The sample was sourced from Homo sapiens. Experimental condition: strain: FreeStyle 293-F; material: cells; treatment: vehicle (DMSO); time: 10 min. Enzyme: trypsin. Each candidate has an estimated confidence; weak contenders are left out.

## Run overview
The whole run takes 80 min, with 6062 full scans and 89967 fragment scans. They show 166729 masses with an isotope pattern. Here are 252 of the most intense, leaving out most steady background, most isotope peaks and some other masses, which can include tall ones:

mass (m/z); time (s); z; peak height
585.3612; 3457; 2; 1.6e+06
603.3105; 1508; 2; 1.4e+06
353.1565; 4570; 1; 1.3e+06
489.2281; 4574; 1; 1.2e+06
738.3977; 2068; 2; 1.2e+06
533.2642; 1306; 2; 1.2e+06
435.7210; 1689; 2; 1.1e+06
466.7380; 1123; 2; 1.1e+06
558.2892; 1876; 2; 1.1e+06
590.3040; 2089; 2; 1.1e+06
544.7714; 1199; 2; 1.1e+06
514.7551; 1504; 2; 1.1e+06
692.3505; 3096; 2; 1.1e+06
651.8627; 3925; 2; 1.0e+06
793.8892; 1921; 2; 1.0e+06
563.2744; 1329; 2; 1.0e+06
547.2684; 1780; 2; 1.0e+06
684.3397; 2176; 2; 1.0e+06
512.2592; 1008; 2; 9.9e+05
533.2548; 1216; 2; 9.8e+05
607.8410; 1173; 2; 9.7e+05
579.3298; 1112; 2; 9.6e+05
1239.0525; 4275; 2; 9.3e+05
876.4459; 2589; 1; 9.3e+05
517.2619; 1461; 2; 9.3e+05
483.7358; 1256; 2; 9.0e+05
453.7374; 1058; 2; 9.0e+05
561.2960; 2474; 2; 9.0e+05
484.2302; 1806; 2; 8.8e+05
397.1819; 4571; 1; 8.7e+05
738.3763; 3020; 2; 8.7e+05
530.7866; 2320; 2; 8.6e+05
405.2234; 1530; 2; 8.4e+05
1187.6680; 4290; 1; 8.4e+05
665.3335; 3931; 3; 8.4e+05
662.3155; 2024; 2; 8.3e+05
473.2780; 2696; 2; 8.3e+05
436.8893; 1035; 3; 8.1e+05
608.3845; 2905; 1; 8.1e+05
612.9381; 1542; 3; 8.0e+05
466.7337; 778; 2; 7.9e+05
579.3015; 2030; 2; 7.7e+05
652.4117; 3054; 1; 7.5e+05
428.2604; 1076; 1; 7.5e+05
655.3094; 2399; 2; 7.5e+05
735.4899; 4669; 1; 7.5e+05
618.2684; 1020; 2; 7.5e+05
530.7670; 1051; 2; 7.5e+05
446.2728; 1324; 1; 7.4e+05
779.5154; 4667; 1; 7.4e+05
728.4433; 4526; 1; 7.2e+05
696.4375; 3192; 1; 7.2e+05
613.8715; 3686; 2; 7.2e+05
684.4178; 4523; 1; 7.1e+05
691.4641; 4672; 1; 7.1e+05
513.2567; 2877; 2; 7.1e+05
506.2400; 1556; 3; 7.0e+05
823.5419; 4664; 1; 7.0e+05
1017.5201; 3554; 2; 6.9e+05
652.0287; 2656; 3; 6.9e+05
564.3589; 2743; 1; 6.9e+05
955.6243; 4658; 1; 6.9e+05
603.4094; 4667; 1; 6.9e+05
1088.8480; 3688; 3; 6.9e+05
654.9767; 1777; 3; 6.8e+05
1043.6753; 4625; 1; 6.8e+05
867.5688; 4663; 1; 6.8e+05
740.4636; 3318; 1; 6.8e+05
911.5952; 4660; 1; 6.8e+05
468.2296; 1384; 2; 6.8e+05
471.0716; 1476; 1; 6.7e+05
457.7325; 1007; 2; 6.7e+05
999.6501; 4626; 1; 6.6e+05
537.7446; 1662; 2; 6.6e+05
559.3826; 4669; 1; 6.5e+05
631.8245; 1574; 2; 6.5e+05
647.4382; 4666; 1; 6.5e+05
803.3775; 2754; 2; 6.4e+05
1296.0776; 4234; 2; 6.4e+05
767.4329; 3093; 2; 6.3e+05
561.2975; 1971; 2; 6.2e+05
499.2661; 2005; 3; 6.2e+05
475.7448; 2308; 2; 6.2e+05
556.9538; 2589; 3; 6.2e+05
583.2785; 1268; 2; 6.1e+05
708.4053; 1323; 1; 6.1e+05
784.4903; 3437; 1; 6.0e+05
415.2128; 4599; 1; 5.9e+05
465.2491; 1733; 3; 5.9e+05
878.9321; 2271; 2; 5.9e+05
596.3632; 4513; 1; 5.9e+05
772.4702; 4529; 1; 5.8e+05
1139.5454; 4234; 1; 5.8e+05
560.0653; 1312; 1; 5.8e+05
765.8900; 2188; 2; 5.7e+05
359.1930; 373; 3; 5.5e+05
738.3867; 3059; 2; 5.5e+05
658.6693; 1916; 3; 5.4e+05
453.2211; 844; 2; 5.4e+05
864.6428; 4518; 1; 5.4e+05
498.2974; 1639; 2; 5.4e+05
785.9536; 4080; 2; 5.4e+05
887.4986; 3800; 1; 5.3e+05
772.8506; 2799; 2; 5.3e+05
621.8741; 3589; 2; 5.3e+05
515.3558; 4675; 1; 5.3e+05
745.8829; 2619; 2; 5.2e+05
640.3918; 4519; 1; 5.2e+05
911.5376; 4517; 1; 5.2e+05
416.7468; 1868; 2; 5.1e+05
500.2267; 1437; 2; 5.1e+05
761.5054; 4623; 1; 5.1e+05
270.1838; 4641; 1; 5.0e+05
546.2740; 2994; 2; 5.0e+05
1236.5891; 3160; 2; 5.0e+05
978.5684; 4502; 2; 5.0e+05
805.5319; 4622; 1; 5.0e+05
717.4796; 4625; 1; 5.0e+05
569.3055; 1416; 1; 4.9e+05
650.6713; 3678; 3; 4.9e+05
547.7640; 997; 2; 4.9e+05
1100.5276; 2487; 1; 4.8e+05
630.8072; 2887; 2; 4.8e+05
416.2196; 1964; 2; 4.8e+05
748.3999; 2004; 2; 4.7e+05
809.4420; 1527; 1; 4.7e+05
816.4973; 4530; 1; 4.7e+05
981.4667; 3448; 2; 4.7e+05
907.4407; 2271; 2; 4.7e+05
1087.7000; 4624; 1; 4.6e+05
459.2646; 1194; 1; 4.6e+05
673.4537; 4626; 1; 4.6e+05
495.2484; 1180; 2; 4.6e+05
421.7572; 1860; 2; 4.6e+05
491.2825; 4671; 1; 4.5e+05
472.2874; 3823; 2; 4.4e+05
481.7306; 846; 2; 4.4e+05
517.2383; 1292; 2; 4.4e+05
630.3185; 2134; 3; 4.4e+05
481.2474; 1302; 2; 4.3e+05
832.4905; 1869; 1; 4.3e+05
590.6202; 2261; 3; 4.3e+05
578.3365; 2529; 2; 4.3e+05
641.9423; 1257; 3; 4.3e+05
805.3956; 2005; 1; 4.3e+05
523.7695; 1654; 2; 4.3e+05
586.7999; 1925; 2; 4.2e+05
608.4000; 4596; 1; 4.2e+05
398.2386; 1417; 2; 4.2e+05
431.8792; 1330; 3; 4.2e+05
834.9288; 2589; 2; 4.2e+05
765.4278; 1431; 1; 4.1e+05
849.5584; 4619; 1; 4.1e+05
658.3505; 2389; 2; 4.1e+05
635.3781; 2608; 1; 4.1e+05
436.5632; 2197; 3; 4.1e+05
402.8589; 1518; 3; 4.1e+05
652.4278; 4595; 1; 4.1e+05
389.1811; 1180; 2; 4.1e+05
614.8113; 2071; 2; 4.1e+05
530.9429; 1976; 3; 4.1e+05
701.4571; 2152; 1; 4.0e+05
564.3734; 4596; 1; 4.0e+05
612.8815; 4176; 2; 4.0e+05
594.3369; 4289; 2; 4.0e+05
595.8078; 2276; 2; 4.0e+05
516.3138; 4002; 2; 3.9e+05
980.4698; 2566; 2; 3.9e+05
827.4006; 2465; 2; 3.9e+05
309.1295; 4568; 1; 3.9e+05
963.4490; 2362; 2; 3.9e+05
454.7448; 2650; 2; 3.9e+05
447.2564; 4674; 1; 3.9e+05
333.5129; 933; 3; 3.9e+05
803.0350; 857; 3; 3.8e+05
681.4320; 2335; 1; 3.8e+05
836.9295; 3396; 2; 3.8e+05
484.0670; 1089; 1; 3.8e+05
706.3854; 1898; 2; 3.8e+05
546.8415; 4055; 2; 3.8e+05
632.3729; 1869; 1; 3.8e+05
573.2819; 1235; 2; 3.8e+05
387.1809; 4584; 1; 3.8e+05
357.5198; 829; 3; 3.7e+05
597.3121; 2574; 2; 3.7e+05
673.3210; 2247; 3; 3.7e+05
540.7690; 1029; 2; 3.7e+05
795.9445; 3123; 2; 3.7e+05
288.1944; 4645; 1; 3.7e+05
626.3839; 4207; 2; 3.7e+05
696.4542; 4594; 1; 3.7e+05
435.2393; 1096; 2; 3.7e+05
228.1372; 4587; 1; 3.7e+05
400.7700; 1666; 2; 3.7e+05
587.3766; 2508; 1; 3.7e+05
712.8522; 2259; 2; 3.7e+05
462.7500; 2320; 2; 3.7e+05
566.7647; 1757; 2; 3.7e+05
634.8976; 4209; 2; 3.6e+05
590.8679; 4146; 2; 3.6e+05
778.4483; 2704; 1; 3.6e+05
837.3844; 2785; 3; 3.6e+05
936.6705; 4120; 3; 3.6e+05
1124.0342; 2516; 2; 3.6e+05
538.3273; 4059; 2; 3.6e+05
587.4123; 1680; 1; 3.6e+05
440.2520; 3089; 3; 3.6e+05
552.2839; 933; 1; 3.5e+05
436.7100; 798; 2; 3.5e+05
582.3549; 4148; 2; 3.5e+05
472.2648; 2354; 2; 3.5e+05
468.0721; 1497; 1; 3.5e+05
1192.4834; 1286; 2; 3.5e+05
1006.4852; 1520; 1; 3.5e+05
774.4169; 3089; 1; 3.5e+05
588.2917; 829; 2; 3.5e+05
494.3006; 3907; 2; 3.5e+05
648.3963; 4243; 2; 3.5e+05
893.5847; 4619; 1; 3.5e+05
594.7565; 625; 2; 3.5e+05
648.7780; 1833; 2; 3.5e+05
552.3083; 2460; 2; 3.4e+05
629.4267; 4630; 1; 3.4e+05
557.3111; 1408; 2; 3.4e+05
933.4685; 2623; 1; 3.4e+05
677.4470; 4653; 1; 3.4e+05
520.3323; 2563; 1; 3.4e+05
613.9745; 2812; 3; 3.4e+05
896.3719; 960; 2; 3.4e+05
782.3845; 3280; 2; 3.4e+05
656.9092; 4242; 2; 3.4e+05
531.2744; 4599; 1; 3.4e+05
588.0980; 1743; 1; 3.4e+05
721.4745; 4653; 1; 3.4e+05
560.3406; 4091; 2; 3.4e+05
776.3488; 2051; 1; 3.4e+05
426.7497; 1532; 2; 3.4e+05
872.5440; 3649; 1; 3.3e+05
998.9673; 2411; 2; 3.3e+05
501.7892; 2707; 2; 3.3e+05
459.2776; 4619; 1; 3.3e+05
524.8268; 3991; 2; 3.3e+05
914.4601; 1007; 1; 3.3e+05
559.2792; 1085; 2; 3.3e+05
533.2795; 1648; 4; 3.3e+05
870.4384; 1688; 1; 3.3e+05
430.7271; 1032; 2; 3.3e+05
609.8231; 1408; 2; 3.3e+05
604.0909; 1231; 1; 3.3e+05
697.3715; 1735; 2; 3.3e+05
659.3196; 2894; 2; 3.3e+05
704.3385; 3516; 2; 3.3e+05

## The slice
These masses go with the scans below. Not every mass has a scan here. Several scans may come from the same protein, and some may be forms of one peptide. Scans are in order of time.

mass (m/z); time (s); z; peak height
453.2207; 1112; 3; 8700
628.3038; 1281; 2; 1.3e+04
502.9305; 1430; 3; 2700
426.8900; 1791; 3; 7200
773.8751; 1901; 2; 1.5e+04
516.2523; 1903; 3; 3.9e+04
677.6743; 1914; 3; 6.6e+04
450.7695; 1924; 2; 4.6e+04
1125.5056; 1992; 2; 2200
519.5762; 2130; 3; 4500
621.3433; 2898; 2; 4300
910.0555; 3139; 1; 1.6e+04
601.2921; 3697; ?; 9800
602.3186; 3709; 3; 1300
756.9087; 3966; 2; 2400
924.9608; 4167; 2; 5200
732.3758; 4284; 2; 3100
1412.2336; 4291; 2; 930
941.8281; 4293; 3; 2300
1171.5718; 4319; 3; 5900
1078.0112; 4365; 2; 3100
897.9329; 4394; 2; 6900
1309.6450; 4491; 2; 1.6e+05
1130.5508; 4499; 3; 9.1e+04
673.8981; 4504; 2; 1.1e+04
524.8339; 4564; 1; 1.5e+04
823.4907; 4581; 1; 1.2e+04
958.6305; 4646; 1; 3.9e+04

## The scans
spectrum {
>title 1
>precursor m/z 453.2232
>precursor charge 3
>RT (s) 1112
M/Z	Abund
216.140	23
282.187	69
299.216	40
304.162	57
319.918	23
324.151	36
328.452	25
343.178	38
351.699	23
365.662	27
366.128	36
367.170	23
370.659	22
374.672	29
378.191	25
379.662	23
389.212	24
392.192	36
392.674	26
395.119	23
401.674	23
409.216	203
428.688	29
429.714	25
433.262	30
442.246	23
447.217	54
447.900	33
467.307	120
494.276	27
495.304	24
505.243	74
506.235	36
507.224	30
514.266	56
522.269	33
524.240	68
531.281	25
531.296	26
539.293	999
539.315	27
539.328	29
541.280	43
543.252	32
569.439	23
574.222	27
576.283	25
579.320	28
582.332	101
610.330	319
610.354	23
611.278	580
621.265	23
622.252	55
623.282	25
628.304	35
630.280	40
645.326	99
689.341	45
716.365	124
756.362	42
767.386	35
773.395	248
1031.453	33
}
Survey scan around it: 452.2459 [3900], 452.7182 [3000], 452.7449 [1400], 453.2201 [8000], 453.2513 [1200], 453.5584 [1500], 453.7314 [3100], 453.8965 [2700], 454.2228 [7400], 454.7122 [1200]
Labelled peaks:
y(3) +YAR	409.216
y(4) +D	524.240
y(5) +S	611.278
y(6)(2+) +H	374.672
y(9) +PDA	1031.453
b(4)	539.293
b(5) +A	610.330
y(3)-NH3	392.192
y(4)-H2O	506.235
y(4)-NH3	507.224
y(7)-NH3(2+)	401.674
b(4)-NH3	522.269
a(2)	299.216
a(5)	582.332
precursor-H2O(3+)	447.217
int SDY	366.128
Top hit: (cam)-RLPDAHSDYAR (75%)

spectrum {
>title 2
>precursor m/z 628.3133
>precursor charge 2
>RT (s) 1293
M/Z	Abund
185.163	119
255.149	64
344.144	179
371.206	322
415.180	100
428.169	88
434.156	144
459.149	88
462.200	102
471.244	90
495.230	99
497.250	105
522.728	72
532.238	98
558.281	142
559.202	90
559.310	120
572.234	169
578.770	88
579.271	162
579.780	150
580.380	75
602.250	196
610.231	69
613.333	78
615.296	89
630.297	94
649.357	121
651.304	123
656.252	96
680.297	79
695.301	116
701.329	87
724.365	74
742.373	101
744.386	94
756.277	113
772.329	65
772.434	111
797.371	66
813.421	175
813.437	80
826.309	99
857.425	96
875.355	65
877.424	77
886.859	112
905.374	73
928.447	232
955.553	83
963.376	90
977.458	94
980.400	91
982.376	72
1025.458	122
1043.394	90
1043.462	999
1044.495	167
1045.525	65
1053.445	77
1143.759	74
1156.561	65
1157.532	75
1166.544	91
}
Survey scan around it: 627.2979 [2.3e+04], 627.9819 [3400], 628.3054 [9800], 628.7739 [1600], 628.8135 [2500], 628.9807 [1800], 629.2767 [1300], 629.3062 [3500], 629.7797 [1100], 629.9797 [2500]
Labelled peaks:
y(3) +HSK	371.206
y(5) +EI	613.333
y(6) +E	742.373
y(7) +A	813.421
y(8) +D	928.447
y(9) +D	1043.462
y(10) +L	1156.561
y(10)(2+)	578.770
b(7)	772.329
y(6)-H2O	724.365
y(9)-H2O	1025.458
a(2)	185.163
int LDD	344.144
Top hit: VLDDAEEIHSK (99%)

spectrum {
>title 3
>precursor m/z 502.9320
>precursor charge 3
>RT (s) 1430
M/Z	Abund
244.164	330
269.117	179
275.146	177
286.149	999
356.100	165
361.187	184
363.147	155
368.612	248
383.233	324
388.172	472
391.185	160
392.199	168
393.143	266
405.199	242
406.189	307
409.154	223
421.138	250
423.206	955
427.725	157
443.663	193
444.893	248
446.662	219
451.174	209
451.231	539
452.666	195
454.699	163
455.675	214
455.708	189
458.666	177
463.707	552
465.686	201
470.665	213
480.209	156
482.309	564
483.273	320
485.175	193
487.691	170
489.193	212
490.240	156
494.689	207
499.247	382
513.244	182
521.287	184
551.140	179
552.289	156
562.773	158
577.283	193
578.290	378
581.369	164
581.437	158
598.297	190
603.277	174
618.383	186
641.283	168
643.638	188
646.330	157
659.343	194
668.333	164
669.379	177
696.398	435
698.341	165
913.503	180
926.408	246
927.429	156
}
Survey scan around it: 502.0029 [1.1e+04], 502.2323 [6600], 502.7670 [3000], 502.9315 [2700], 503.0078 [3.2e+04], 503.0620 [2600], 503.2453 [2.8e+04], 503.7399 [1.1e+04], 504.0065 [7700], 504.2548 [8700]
Labelled peaks:
y(3) +HVK	383.233
y(4) +V	482.309
y(5) +V	581.369
y(6) +D	696.398
b(2) +ER	286.149
b(3) +H	423.206
b(5) +PG	577.283
b(7)(2+) +SF	406.189
b(8) +D	926.408
b(8)(2+)	463.707
b(9)(2+) +V	513.244
b(10)(2+) +V	562.773
b(2)-NH3	269.117
b(3)-H2O	405.199
b(8)-H2O(2+)	454.699
int PGSFDV	603.277
Top hit: ERHPGSFDVVHVK (99%)

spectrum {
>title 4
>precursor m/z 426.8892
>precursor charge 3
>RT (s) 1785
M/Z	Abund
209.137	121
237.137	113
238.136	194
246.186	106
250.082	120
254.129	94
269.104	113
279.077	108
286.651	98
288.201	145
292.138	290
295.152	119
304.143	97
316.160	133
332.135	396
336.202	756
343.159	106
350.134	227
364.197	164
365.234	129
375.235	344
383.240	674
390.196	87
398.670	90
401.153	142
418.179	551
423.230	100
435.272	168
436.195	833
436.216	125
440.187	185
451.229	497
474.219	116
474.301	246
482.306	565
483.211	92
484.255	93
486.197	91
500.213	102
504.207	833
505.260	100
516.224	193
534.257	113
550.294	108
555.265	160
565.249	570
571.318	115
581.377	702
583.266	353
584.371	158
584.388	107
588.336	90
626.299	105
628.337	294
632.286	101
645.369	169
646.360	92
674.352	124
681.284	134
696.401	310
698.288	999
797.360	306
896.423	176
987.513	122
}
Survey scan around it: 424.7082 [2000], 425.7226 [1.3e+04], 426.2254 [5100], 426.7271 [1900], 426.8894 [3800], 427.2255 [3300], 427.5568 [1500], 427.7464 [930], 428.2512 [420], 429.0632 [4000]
Labelled peaks:
y(2) +VK	246.186
y(3) +H	383.240
y(4) +V	482.306
y(5) +V	581.377
y(6) +D	696.401
y(9) +GSF	987.513
b(2) +H(cam)P	292.138
b(4) +GS	436.195
b(5) +F	583.266
b(6) +D	698.288
b(7) +V	797.360
b(8) +V	896.423
b(4)-H2O	418.179
b(5)-H2O	565.249
a(5)	555.265
int VVH	336.202
int SFD	350.134
int VVHV	435.272
int DVVH	451.229
int PGSFD	504.207
Top hit: H(cam)PGSFDVVHVK (45%) or (cam)-HPGSFDVVHVK (25%)

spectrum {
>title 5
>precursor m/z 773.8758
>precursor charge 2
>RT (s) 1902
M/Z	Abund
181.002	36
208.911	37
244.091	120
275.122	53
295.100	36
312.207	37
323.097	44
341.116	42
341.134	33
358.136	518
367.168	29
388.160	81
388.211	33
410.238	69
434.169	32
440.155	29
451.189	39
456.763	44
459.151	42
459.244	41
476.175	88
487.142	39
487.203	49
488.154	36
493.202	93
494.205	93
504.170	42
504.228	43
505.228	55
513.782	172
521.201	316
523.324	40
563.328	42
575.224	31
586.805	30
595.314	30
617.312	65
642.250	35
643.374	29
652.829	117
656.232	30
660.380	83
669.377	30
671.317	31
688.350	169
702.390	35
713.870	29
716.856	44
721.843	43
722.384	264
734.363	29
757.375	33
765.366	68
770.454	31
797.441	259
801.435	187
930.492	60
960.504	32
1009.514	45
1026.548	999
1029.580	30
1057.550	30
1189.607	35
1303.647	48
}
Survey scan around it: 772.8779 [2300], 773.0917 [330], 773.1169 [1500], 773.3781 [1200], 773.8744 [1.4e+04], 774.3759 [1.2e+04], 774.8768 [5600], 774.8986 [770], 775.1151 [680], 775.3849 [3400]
Labelled peaks:
y(3) +HPN	367.168
y(4) +H	504.228
y(5) +I	617.312
y(6) +A	688.350
y(7) +I	801.435
y(10) +PGA	1026.548
y(10)(2+)	513.782
y(11) +Y	1189.607
y(11)(2+)	595.314
y(12) +N	1303.647
b(2) +DQ	244.091
b(3) +N	358.136
b(4) +Y	521.201
y(4)-NH3	487.203
y(6)-NH3	671.317
y(10)-NH3	1009.514
y(11)-NH3(2+)	586.805
b(3)-NH3	341.116
b(4)-NH3	504.170
a(4)	493.202
precursor-NH3(2+)	765.366
int HH	275.122
int IHH	388.211
int PGAIA	410.238
int AIHH	459.244
int PGAIAI	523.324
Top hit: DQNYPGAIAIHHPN (99%)

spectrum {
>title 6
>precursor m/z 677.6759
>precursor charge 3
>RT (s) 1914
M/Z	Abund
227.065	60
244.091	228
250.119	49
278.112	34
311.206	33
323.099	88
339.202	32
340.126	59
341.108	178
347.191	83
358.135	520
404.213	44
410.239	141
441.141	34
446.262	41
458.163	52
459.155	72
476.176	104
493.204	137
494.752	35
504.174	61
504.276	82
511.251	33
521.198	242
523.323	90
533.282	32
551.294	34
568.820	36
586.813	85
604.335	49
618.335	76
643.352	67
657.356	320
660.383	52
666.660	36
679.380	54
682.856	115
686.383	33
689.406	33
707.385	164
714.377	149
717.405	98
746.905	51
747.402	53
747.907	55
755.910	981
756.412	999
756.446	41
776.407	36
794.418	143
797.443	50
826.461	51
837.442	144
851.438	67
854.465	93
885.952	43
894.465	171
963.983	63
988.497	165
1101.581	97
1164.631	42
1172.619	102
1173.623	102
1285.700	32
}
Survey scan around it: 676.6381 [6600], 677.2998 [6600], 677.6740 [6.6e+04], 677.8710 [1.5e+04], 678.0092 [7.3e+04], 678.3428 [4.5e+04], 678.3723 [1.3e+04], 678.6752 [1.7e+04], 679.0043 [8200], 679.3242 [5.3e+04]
Relative to scan 5, the neutral mass is about 484.27 Da heavier. Shared peaks include scan 5's b(2), b(3) and b(4). Shifted by that mass, divided by the ion's charge: that scan's y(4) to 988.497 (y(8) here), y(5) to 1101.581 (y(9) here), y(6) to 1172.619 (y(10) here), y(7) to 1285.700 (y(11) here), y(10)(2+) to 755.910 (y(14)(2+) here).
Labelled peaks:
y(3) +AEK	347.191
y(4) +V	446.262
y(6) +PN	657.356
y(7) +H	794.418
y(8) +H(cam)	988.497
y(8)(2+)	494.752
y(9) +I	1101.581
y(9)(2+)	551.294
y(10) +A	1172.619
y(10)(2+)	586.813
y(11) +I	1285.700
y(11)(2+)	643.352
y(13)(2+) +GA	707.385
y(14)(2+) +P	755.910
y(15)(2+) +Y	837.442
y(16)(2+) +N	894.465
b(2) +DQ	244.091
b(3) +N	358.135
b(4) +Y	521.198
y(7)-H2O	776.407
y(14)-H2O(2+)	746.905
y(14)-NH3(2+)	747.402
y(16)-NH3(2+)	885.952
b(2)-NH3	227.065
b(3)-H2O	340.126
b(3)-NH3	341.108
b(4)-NH3	504.174
a(4)	493.204
int NY-CO	250.119
int NY	278.112
int PGAI	339.202
int PGAIA	410.239
int PNVAE	511.251
int PGAIAI	523.323
y(14)-NH3(2+)+i	747.907
y(14)(2+)+i	756.412
y(10)+i	1173.623
Top hit: DQNYPGAIAIH(cam)HPNVAEK (70%) or DQNYPGAIAIHH(cam)PNVAEK (5%)

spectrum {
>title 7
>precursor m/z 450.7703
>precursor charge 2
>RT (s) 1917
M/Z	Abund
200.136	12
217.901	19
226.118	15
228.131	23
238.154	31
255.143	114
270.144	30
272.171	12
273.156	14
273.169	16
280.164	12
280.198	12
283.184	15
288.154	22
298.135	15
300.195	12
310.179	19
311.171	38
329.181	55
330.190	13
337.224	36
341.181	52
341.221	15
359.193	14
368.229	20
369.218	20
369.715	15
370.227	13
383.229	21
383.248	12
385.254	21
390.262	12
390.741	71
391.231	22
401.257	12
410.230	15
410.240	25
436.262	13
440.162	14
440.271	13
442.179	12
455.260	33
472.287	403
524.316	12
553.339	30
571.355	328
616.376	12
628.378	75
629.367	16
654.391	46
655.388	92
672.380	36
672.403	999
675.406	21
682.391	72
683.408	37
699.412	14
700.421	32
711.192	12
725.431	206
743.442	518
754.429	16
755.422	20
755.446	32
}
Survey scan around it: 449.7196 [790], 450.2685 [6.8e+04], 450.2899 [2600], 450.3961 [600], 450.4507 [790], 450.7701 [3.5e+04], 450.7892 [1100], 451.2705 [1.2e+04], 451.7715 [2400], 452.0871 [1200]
Labelled peaks:
y(2) +PR	272.171
y(3) +L	385.254
y(4) +S	472.287
y(5) +R	628.378
b(3) +GKS	273.156
b(6) +RSL	629.367
y(3)-NH3	368.229
y(4)-NH3	455.260
y(4)-NH3(2+)	228.131
b(3)-H2O	255.143
Top hit: GKSRSLPR (95%)

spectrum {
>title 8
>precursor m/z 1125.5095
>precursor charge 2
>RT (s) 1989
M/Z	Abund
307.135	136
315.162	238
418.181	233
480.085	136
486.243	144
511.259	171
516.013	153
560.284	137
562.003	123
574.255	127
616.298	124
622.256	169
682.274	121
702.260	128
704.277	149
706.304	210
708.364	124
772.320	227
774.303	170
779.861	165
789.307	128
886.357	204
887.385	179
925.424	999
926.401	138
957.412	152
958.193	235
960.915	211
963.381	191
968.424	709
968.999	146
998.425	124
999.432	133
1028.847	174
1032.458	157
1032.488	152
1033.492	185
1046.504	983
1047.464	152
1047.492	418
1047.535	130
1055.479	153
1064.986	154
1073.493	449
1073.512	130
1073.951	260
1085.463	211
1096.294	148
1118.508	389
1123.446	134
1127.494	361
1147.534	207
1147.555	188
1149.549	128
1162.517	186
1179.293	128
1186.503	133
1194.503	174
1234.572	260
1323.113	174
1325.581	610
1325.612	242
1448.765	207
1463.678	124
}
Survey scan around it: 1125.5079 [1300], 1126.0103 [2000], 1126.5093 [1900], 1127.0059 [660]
Labelled peaks:
y(9)	1046.504
y(10) +T	1147.534
y(11) +S	1234.572
y(17)(2+)	968.424
y(18)(2+) +Q	1032.458
b(3) +SVQ	315.162
y(3)-NH3	418.181
y(19)-NH3(2+)	1073.493
b(9)-H2O	998.425
b(10)-H2O	1085.463
b(11)-H2O	1186.503
b(9)-H2O+i	999.432
Top hit: SVQPC(cam)SEEVSTPQDSLAQC(cam)K (75%)

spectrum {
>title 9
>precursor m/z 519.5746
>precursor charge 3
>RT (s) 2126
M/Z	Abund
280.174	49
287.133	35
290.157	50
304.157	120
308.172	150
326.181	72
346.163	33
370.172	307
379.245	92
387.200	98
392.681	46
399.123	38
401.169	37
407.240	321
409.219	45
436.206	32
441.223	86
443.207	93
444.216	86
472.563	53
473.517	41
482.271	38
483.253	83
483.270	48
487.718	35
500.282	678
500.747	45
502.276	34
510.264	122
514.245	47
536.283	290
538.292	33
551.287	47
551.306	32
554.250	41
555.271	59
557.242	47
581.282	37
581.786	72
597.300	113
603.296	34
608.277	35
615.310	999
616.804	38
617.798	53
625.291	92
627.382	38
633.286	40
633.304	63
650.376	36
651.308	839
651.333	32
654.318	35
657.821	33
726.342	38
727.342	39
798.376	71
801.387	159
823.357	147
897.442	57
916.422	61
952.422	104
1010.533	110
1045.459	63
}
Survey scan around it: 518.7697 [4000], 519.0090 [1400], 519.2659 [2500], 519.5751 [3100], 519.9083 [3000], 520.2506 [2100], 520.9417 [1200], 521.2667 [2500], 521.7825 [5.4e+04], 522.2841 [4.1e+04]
Labelled peaks:
y(2) +ER	304.157
y(9)(2+)	625.291
b(3) +HGI	308.172
b(4) +V	407.240
b(5) +E	536.283
b(6) +D	651.308
b(8) +WD	952.422
y(2)-NH3	287.133
b(3)-H2O	290.157
b(6)-H2O	633.304
a(3)	280.174
a(4)	379.245
Top hit: HGIVEDWDLM(cam)ER (35%)

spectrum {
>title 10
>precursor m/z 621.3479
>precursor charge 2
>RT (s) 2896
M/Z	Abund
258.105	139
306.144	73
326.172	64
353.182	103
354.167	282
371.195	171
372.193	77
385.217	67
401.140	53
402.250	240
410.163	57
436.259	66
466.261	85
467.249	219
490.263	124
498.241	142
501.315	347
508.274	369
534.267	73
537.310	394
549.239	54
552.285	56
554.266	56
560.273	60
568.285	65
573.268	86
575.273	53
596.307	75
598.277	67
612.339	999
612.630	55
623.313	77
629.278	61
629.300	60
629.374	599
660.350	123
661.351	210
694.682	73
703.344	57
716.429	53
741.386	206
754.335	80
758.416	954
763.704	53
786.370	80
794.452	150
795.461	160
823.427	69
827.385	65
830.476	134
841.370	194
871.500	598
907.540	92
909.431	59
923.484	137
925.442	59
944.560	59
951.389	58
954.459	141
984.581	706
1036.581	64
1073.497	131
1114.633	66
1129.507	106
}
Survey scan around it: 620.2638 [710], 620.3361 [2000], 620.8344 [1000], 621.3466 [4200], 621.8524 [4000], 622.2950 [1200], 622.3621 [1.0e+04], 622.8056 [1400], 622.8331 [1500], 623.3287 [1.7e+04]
Labelled peaks:
y(3) +LNR	402.250
y(4) +V	501.315
y(5) +Q	629.374
y(6) +E	758.416
y(7) +L	871.500
y(7)(2+)	436.259
y(8) +I	984.581
b(2) +QE	258.105
b(3) +I	371.195
b(6) +LEQ	741.386
y(3)-NH3	385.217
b(3)-H2O	353.182
b(3)-NH3	354.167
b(4)-H2O	466.261
b(4)-NH3	467.249
b(7)-NH3	823.427
precursor-H2O(2+)	612.339
Top hit: QEILEQVLNR (99%)

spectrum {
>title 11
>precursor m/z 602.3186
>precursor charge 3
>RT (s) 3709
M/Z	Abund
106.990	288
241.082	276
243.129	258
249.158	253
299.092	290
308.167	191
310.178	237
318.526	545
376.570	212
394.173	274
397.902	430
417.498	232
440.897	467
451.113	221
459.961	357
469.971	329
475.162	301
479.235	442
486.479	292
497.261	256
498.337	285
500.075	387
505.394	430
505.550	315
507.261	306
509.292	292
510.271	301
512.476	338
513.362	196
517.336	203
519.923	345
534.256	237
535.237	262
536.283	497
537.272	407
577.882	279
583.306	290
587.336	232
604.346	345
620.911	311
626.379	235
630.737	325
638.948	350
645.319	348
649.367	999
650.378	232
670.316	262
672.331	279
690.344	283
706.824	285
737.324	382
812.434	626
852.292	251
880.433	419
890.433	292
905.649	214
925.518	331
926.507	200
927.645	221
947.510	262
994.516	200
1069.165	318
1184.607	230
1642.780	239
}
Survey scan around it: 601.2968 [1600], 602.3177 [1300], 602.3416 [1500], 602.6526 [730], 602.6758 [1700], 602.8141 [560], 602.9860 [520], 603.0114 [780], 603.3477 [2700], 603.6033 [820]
Labelled peaks:
y(2) +YK	310.178
y(7)	880.433
y(8)(2+) +I	497.261
b(2) +(cam)-LH	308.167
b(4) +DL	536.283
b(5) +L	649.367
b(6) +Y	812.434
b(7) +I	925.518
b(9)-H2O(2+)	583.306
Top hit: (cam)-LHDLLYIEEIAQYK (25%) or LH(cam)DLLYIEEIAQYK (10%)

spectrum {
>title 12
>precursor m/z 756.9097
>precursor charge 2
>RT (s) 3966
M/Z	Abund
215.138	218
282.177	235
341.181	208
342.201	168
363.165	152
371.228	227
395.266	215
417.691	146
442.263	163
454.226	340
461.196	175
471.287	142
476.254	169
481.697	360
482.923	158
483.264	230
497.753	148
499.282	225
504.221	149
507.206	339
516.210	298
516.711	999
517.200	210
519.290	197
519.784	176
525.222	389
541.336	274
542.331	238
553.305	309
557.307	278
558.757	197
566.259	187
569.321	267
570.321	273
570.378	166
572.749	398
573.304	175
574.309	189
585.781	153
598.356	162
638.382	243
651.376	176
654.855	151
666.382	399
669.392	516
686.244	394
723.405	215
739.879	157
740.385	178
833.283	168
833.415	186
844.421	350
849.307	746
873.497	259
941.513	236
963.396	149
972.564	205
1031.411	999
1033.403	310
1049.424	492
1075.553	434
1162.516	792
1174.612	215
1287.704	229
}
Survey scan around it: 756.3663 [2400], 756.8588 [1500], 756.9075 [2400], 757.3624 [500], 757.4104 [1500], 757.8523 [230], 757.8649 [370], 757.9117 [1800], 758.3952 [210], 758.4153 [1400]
Labelled peaks:
y(3) +ALC(cam)	363.165
y(4) +I	476.254
y(5) +P	573.304
y(8) +VGD	844.421
b(5)	499.282
b(6) +A	570.321
b(7) +V	669.392
b(7)-H2O	651.376
a(6)	542.331
Top hit: AQSLVAVVGDPIALC(cam) (90%)

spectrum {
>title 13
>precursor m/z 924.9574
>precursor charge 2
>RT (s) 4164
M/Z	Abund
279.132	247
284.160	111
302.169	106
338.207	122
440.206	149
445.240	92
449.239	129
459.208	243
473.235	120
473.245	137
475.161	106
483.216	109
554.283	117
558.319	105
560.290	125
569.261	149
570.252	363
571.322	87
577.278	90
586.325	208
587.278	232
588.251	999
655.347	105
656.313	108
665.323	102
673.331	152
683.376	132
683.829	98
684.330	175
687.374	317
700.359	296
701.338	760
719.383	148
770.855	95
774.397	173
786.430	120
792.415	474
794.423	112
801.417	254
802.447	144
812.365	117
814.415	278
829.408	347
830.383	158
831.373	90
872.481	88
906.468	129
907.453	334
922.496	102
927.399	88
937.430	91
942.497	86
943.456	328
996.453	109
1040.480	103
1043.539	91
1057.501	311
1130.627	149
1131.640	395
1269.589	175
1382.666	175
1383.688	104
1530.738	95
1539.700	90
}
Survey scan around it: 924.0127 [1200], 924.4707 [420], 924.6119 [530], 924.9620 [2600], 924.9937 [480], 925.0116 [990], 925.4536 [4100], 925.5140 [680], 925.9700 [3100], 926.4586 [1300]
Labelled peaks:
y(7)	792.415
y(8) +N	906.468
b(4)	459.208
b(5) +E	588.251
b(6) +I	701.338
b(7) +L	814.415
b(8) +E	943.456
b(9) +N	1057.501
b(11) +PD	1269.589
b(12) +L	1382.666
y(4)-H2O	449.239
y(7)-H2O	774.397
b(5)-H2O	570.252
b(9)-NH3	1040.480
a(3)	302.169
int PDLFL	586.325
int PDLFLT	687.374
Top hit: LSEEEILENPDLFLTS (99%)

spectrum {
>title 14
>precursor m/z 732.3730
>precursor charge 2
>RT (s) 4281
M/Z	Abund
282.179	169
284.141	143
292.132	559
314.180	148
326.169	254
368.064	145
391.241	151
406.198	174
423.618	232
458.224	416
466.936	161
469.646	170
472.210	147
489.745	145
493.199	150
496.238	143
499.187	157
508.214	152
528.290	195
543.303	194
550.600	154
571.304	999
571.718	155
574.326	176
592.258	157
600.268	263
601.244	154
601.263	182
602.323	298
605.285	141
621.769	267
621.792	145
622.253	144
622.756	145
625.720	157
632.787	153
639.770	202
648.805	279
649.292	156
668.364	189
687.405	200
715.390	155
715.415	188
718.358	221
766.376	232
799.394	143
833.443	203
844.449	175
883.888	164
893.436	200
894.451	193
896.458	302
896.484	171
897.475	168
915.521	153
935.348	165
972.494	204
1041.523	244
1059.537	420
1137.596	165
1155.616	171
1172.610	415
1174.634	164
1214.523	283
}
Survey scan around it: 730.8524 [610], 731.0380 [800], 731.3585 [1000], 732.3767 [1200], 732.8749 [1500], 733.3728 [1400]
Labelled peaks:
y(2) +LC(cam)	292.132
y(7)	893.436
b(5)	571.304
b(6) +P	668.364
b(8) +LD	896.484
b(9) +Y	1059.537
b(10) +L	1172.610
b(9)-H2O	1041.523
b(10)-NH3	1155.616
int PLD	326.169
int SLQE	458.224
Top hit: ISLQEPLDYLLC(cam) (50%)

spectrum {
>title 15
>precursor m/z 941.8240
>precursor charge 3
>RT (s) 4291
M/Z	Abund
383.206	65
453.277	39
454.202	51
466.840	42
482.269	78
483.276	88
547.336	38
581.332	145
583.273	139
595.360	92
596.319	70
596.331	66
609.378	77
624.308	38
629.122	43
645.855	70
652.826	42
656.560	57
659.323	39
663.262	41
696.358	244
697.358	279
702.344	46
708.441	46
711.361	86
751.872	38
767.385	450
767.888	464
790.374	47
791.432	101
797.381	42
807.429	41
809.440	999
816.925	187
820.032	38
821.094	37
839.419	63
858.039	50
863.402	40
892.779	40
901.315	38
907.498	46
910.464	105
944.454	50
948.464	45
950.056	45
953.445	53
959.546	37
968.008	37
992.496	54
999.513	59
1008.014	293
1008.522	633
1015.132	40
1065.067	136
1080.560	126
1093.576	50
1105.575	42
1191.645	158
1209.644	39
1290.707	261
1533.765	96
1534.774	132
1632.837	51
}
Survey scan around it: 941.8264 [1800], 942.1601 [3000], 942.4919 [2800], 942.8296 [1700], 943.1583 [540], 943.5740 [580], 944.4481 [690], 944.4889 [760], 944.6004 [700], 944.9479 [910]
Labelled peaks:
y(4)	453.277
y(6) +EE	711.361
y(7) +Q	839.419
y(8) +A	910.464
y(10) +GI	1080.560
y(14)	1533.765
y(14)(2+)	767.385
y(15) +V	1632.837
y(15)(2+)	816.925
y(18)(2+) +PWV	1008.014
b(5)	583.273
b(6) +L	696.358
b(7) +L	809.440
b(10) +PWV	1191.645
b(11) +V	1290.707
y(12)-H2O(2+)	652.826
y(18)-NH3(2+)	999.513
b(7)-H2O	791.432
int PWV	383.206
int PNNQ	454.202
int PQELL	581.332
int PNNQGI	624.308
y(14)(2+)+i	767.888
y(18)(2+)+i	1008.522
y(14)+i	1534.774
Top hit: LDPQELLPWVVPNNQGIAQEEALHL (90%)

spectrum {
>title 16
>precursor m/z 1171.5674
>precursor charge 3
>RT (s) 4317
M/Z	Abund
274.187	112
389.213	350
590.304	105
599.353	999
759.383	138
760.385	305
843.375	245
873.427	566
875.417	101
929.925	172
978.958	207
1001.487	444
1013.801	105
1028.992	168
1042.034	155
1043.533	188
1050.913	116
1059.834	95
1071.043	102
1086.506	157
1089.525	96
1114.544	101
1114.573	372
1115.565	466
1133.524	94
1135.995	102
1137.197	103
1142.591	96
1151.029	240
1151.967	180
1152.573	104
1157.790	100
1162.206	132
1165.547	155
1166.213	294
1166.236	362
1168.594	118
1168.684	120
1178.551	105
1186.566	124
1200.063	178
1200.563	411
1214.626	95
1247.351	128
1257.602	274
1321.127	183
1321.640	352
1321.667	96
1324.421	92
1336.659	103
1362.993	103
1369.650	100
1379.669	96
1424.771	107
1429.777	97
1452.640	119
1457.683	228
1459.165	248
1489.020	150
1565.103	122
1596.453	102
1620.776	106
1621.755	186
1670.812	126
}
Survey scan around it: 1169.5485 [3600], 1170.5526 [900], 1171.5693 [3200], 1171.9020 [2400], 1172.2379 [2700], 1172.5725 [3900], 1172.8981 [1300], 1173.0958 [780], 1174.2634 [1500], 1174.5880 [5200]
Labelled peaks:
y(2) +VR	274.187
y(3) +D	389.213
y(5) +PI	599.353
y(6) +C(cam)	759.383
y(7) +N	873.427
y(8) +Q	1001.487
y(9) +I	1114.573
y(12) +DEV	1457.683
b(7)	843.375
b(17)(2+)	978.958
b(21)(2+)	1200.063
precursor-H2O(3+)	1165.547
b(21)(2+)+i	1200.563
Top hit: FHPEFANPDFTQPISEVVDEVIQNC(cam)PIDVR (90%)

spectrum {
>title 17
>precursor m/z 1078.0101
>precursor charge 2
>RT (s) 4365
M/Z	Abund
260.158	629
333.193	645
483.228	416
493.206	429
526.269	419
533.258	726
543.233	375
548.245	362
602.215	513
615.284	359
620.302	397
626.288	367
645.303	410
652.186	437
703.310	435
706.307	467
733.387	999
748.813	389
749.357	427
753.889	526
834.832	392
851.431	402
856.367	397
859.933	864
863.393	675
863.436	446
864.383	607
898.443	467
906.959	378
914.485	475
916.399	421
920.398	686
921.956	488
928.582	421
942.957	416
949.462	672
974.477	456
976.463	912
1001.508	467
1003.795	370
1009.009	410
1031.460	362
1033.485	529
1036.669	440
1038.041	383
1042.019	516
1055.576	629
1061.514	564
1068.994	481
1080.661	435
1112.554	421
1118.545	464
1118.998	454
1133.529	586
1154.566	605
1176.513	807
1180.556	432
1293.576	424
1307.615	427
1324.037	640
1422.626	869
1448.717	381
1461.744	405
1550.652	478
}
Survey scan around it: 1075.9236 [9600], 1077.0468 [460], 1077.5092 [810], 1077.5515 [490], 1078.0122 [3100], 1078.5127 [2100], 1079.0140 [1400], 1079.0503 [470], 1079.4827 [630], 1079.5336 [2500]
Labelled peaks:
y(2) +IQ	260.158
y(5) +SSW	620.302
y(6) +L	733.387
y(8) +SE	949.462
b(9)	976.463
b(12) +TES	1293.576
b(13) +E	1422.626
precursor-H2O(2+)	1068.994
Top hit: IDLDSDGFLTESELSSWIQ (80%)

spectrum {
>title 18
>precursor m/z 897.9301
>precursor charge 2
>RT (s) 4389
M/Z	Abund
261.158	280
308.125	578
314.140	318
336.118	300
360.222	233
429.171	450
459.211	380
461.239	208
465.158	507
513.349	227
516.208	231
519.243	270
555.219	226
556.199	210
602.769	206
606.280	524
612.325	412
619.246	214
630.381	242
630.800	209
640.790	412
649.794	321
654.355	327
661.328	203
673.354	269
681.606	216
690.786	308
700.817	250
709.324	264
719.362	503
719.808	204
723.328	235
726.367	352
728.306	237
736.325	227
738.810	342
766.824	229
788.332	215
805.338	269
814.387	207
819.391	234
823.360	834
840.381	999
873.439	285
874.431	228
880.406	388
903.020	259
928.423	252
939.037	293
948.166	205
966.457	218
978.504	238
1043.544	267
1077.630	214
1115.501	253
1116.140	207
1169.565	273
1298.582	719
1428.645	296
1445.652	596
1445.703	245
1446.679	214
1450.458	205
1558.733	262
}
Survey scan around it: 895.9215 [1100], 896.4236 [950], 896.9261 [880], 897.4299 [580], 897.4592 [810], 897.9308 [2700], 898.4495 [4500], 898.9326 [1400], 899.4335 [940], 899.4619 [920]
Labelled peaks:
b(4)	429.171
b(5) +S	516.208
b(9)	840.381
b(13)	1298.582
b(14) +F	1445.652
b(15) +I	1558.733
b(6)-H2O	555.219
b(6)-NH3	556.199
b(9)-NH3	823.360
int EFIA	461.239
int LEEF	519.243
Top hit: ANQDSGPGLSLEEFIAF (90%)

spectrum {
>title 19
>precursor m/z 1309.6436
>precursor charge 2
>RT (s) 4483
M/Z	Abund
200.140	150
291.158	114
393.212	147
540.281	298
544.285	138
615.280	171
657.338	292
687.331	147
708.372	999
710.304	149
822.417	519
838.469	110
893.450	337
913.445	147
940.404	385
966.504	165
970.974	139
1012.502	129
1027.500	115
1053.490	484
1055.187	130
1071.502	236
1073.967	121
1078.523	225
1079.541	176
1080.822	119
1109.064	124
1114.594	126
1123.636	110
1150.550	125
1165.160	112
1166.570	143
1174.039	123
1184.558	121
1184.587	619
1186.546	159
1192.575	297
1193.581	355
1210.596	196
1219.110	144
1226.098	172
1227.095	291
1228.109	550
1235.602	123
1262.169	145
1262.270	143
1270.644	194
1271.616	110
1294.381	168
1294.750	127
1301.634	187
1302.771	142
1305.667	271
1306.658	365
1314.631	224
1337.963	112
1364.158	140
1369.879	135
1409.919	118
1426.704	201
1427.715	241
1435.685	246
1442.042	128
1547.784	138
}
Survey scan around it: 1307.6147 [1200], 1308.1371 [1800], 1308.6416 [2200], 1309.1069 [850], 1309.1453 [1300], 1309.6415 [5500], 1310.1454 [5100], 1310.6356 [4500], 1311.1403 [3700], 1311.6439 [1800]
Labelled peaks:
y(3) +NLF	393.212
y(4) +F	540.281
y(6) +PA	708.372
y(7) +N	822.417
y(8) +A	893.450
y(10) +NA	1078.523
y(11) +N	1192.575
y(12) +L	1305.667
y(14) +LE	1547.784
b(7)	710.304
b(10) +FTL	1071.502
b(11) +L	1184.587
b(13) +EL	1426.704
b(9)-H2O	940.404
b(10)-H2O	1053.490
b(11)-H2O	1166.570
y(11)+i	1193.581
b(13)+i	1427.715
Top hit: ATYATSDFTLLELNNAANPAFNLF (90%)

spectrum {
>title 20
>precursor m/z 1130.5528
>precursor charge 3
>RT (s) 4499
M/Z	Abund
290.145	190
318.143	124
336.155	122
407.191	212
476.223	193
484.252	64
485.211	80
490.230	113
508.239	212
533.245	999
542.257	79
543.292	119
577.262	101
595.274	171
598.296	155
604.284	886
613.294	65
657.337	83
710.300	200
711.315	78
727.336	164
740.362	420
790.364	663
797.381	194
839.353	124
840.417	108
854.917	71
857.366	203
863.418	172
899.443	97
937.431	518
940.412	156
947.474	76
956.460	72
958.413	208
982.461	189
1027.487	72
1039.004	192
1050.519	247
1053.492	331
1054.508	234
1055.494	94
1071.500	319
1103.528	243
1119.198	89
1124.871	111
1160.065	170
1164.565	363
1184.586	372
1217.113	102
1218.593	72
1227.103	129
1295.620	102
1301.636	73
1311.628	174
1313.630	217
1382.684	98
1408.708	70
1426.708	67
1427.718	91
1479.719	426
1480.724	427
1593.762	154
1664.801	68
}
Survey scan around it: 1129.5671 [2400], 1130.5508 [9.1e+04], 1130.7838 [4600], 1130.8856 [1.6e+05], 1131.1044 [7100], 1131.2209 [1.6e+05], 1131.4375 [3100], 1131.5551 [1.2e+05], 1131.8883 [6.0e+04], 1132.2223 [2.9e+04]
Against scan 19, this peptide measures about 771.36 Da heavier. Shared peaks include that scan's b(7), b(10), b(11) and b(13). Shifted by that mass: that scan's y(3) to 1164.565 (y(9) here), y(4) to 1311.628 (y(10) here), y(6) to 1479.719 (y(12) here), y(7) to 1593.762 (y(13) here), y(8) to 1664.801 (y(14) here).
Labelled peaks:
y(2) +DR	290.145
y(3) +W	476.223
y(4) +G	533.245
y(5) +A	604.284
y(6) +W	790.364
y(7) +F	937.431
y(8) +L	1050.519
y(9) +N	1164.565
y(10) +F	1311.628
y(12) +PA	1479.719
y(12)(2+)	740.362
y(13) +N	1593.762
y(13)(2+)	797.381
y(14) +A	1664.801
y(17)(2+) +NNA	982.461
y(18)(2+) +L	1039.004
y(19)(2+) +E	1103.528
y(20)(2+) +L	1160.065
b(3) +ATY	336.155
b(4) +A	407.191
b(5) +T	508.239
b(6) +S	595.274
b(7) +D	710.300
b(8) +F	857.366
b(9) +T	958.413
b(10) +L	1071.500
b(11) +L	1184.586
b(12) +E	1313.630
b(13) +L	1426.708
b(3)-H2O	318.143
b(5)-H2O	490.230
b(6)-H2O	577.262
b(8)-H2O	839.353
b(9)-H2O	940.412
b(10)-H2O	1053.492
b(12)-H2O	1295.620
b(13)-H2O	1408.708
precursor-NH3(3+)	1124.871
int PAFNL	543.292
b(13)+i	1427.718
y(12)+i	1480.724
Top hit: ATYATSDFTLLELNNAANPAFNLFWAGWDR (99%)

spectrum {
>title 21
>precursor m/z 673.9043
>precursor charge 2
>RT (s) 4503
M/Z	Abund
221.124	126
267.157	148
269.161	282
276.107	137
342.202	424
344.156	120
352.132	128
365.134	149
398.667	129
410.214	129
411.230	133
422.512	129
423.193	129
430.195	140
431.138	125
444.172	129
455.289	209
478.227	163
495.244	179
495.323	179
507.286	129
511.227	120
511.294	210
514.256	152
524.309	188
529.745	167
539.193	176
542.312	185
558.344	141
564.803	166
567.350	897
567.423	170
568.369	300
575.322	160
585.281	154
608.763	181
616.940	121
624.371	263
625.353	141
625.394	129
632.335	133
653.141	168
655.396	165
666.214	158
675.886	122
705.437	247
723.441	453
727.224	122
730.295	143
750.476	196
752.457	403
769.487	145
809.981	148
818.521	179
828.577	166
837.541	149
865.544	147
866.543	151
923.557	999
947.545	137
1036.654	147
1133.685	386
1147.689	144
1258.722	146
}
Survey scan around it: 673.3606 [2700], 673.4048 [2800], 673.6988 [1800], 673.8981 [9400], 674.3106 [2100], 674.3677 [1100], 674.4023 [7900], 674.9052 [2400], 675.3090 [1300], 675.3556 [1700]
Labelled peaks:
y(2) +LH	269.161
y(8)	923.557
y(10) +PL	1133.685
y(10)(2+)	567.350
b(6)	624.371
b(7) +V	723.441
y(7)-H2O	818.521
y(10)-H2O(2+)	558.344
b(7)-H2O	705.437
int LVE	342.202
int LVEI	455.289
Top hit: VNPLSLVEIILH (99%)

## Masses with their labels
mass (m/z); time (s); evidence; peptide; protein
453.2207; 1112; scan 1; (cam)-RLPDAHSDYAR (uncertain); RBM14, if the peptide is right
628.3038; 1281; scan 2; VLDDAEEIHSK; SNRPE
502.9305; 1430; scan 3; ERHPGSFDVVHVK; RPS4X (or a close relative)
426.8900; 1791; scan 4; H(cam)PGSFDVVHVK (only a guess); RPS4X (or a close relative), if the peptide is right
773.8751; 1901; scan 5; DQNYPGAIAIHHPN; Protease 1 (P15636) of Achromobacter lyticus, a contaminant
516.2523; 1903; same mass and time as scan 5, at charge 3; DQNYPGAIAIHHPN; Protease 1 (P15636) of Achromobacter lyticus, a contaminant
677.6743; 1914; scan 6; DQNYPGAIAIH(cam)HPNVAEK (uncertain); Protease 1 (P15636) of Achromobacter lyticus, a contaminant, if the peptide is right
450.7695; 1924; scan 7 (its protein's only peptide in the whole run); GKSRSLPR; JCAD (rests on one peptide)
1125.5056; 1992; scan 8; SVQPC(cam)SEEVSTPQDSLAQC(cam)K (uncertain); HELZ, if the peptide is right
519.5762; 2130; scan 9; HGIVEDWDLM(cam)ER (only a guess); ACTR3, if the peptide is right
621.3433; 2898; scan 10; QEILEQVLNR; FANCI
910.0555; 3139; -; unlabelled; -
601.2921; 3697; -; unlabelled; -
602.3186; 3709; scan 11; (cam)-LHDLLYIEEIAQYK (only a guess); HELZ, if the peptide is right
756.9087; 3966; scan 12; AQSLVAVVGDPIALC(cam); HELZ
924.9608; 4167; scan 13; LSEEEILENPDLFLTS; RCN2
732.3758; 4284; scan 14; ISLQEPLDYLLC(cam) (uncertain); FANCI, if the peptide is right
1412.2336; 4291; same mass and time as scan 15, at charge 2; LDPQELLPWVVPNNQGIAQEEALHL; RCN2
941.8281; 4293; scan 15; LDPQELLPWVVPNNQGIAQEEALHL; RCN2
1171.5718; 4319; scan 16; FHPEFANPDFTQPISEVVDEVIQNC(cam)PIDVR; ACTR3
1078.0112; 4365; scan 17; IDLDSDGFLTESELSSWIQ (uncertain); RCN2, if the peptide is right
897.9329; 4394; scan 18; ANQDSGPGLSLEEFIAF; RCN2
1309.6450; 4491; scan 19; ATYATSDFTLLELNNAANPAFNLF; Protease 1 (P15636) of Achromobacter lyticus, a contaminant
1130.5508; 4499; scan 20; ATYATSDFTLLELNNAANPAFNLFWAGWDR; Protease 1 (P15636) of Achromobacter lyticus, a contaminant
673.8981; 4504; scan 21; VNPLSLVEIILH; PSMD13
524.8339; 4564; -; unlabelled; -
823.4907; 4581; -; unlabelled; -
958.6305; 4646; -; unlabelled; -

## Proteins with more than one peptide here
- Scans 5, 19 and 20: 3 peptides of Protease 1 (P15636, Achromobacter lyticus), a common contaminant. These scans cover residues 312-341 and 343-356 of its 653 residues. Scan 6 may belong here too.
- Scans 13, 15 and 18: 3 peptides of Reticulocalbin-2 (RCN2, Q14257). These scans cover residues 161-177, 247-271 and 283-298 of its 317 residues. Scan 17 may belong here too.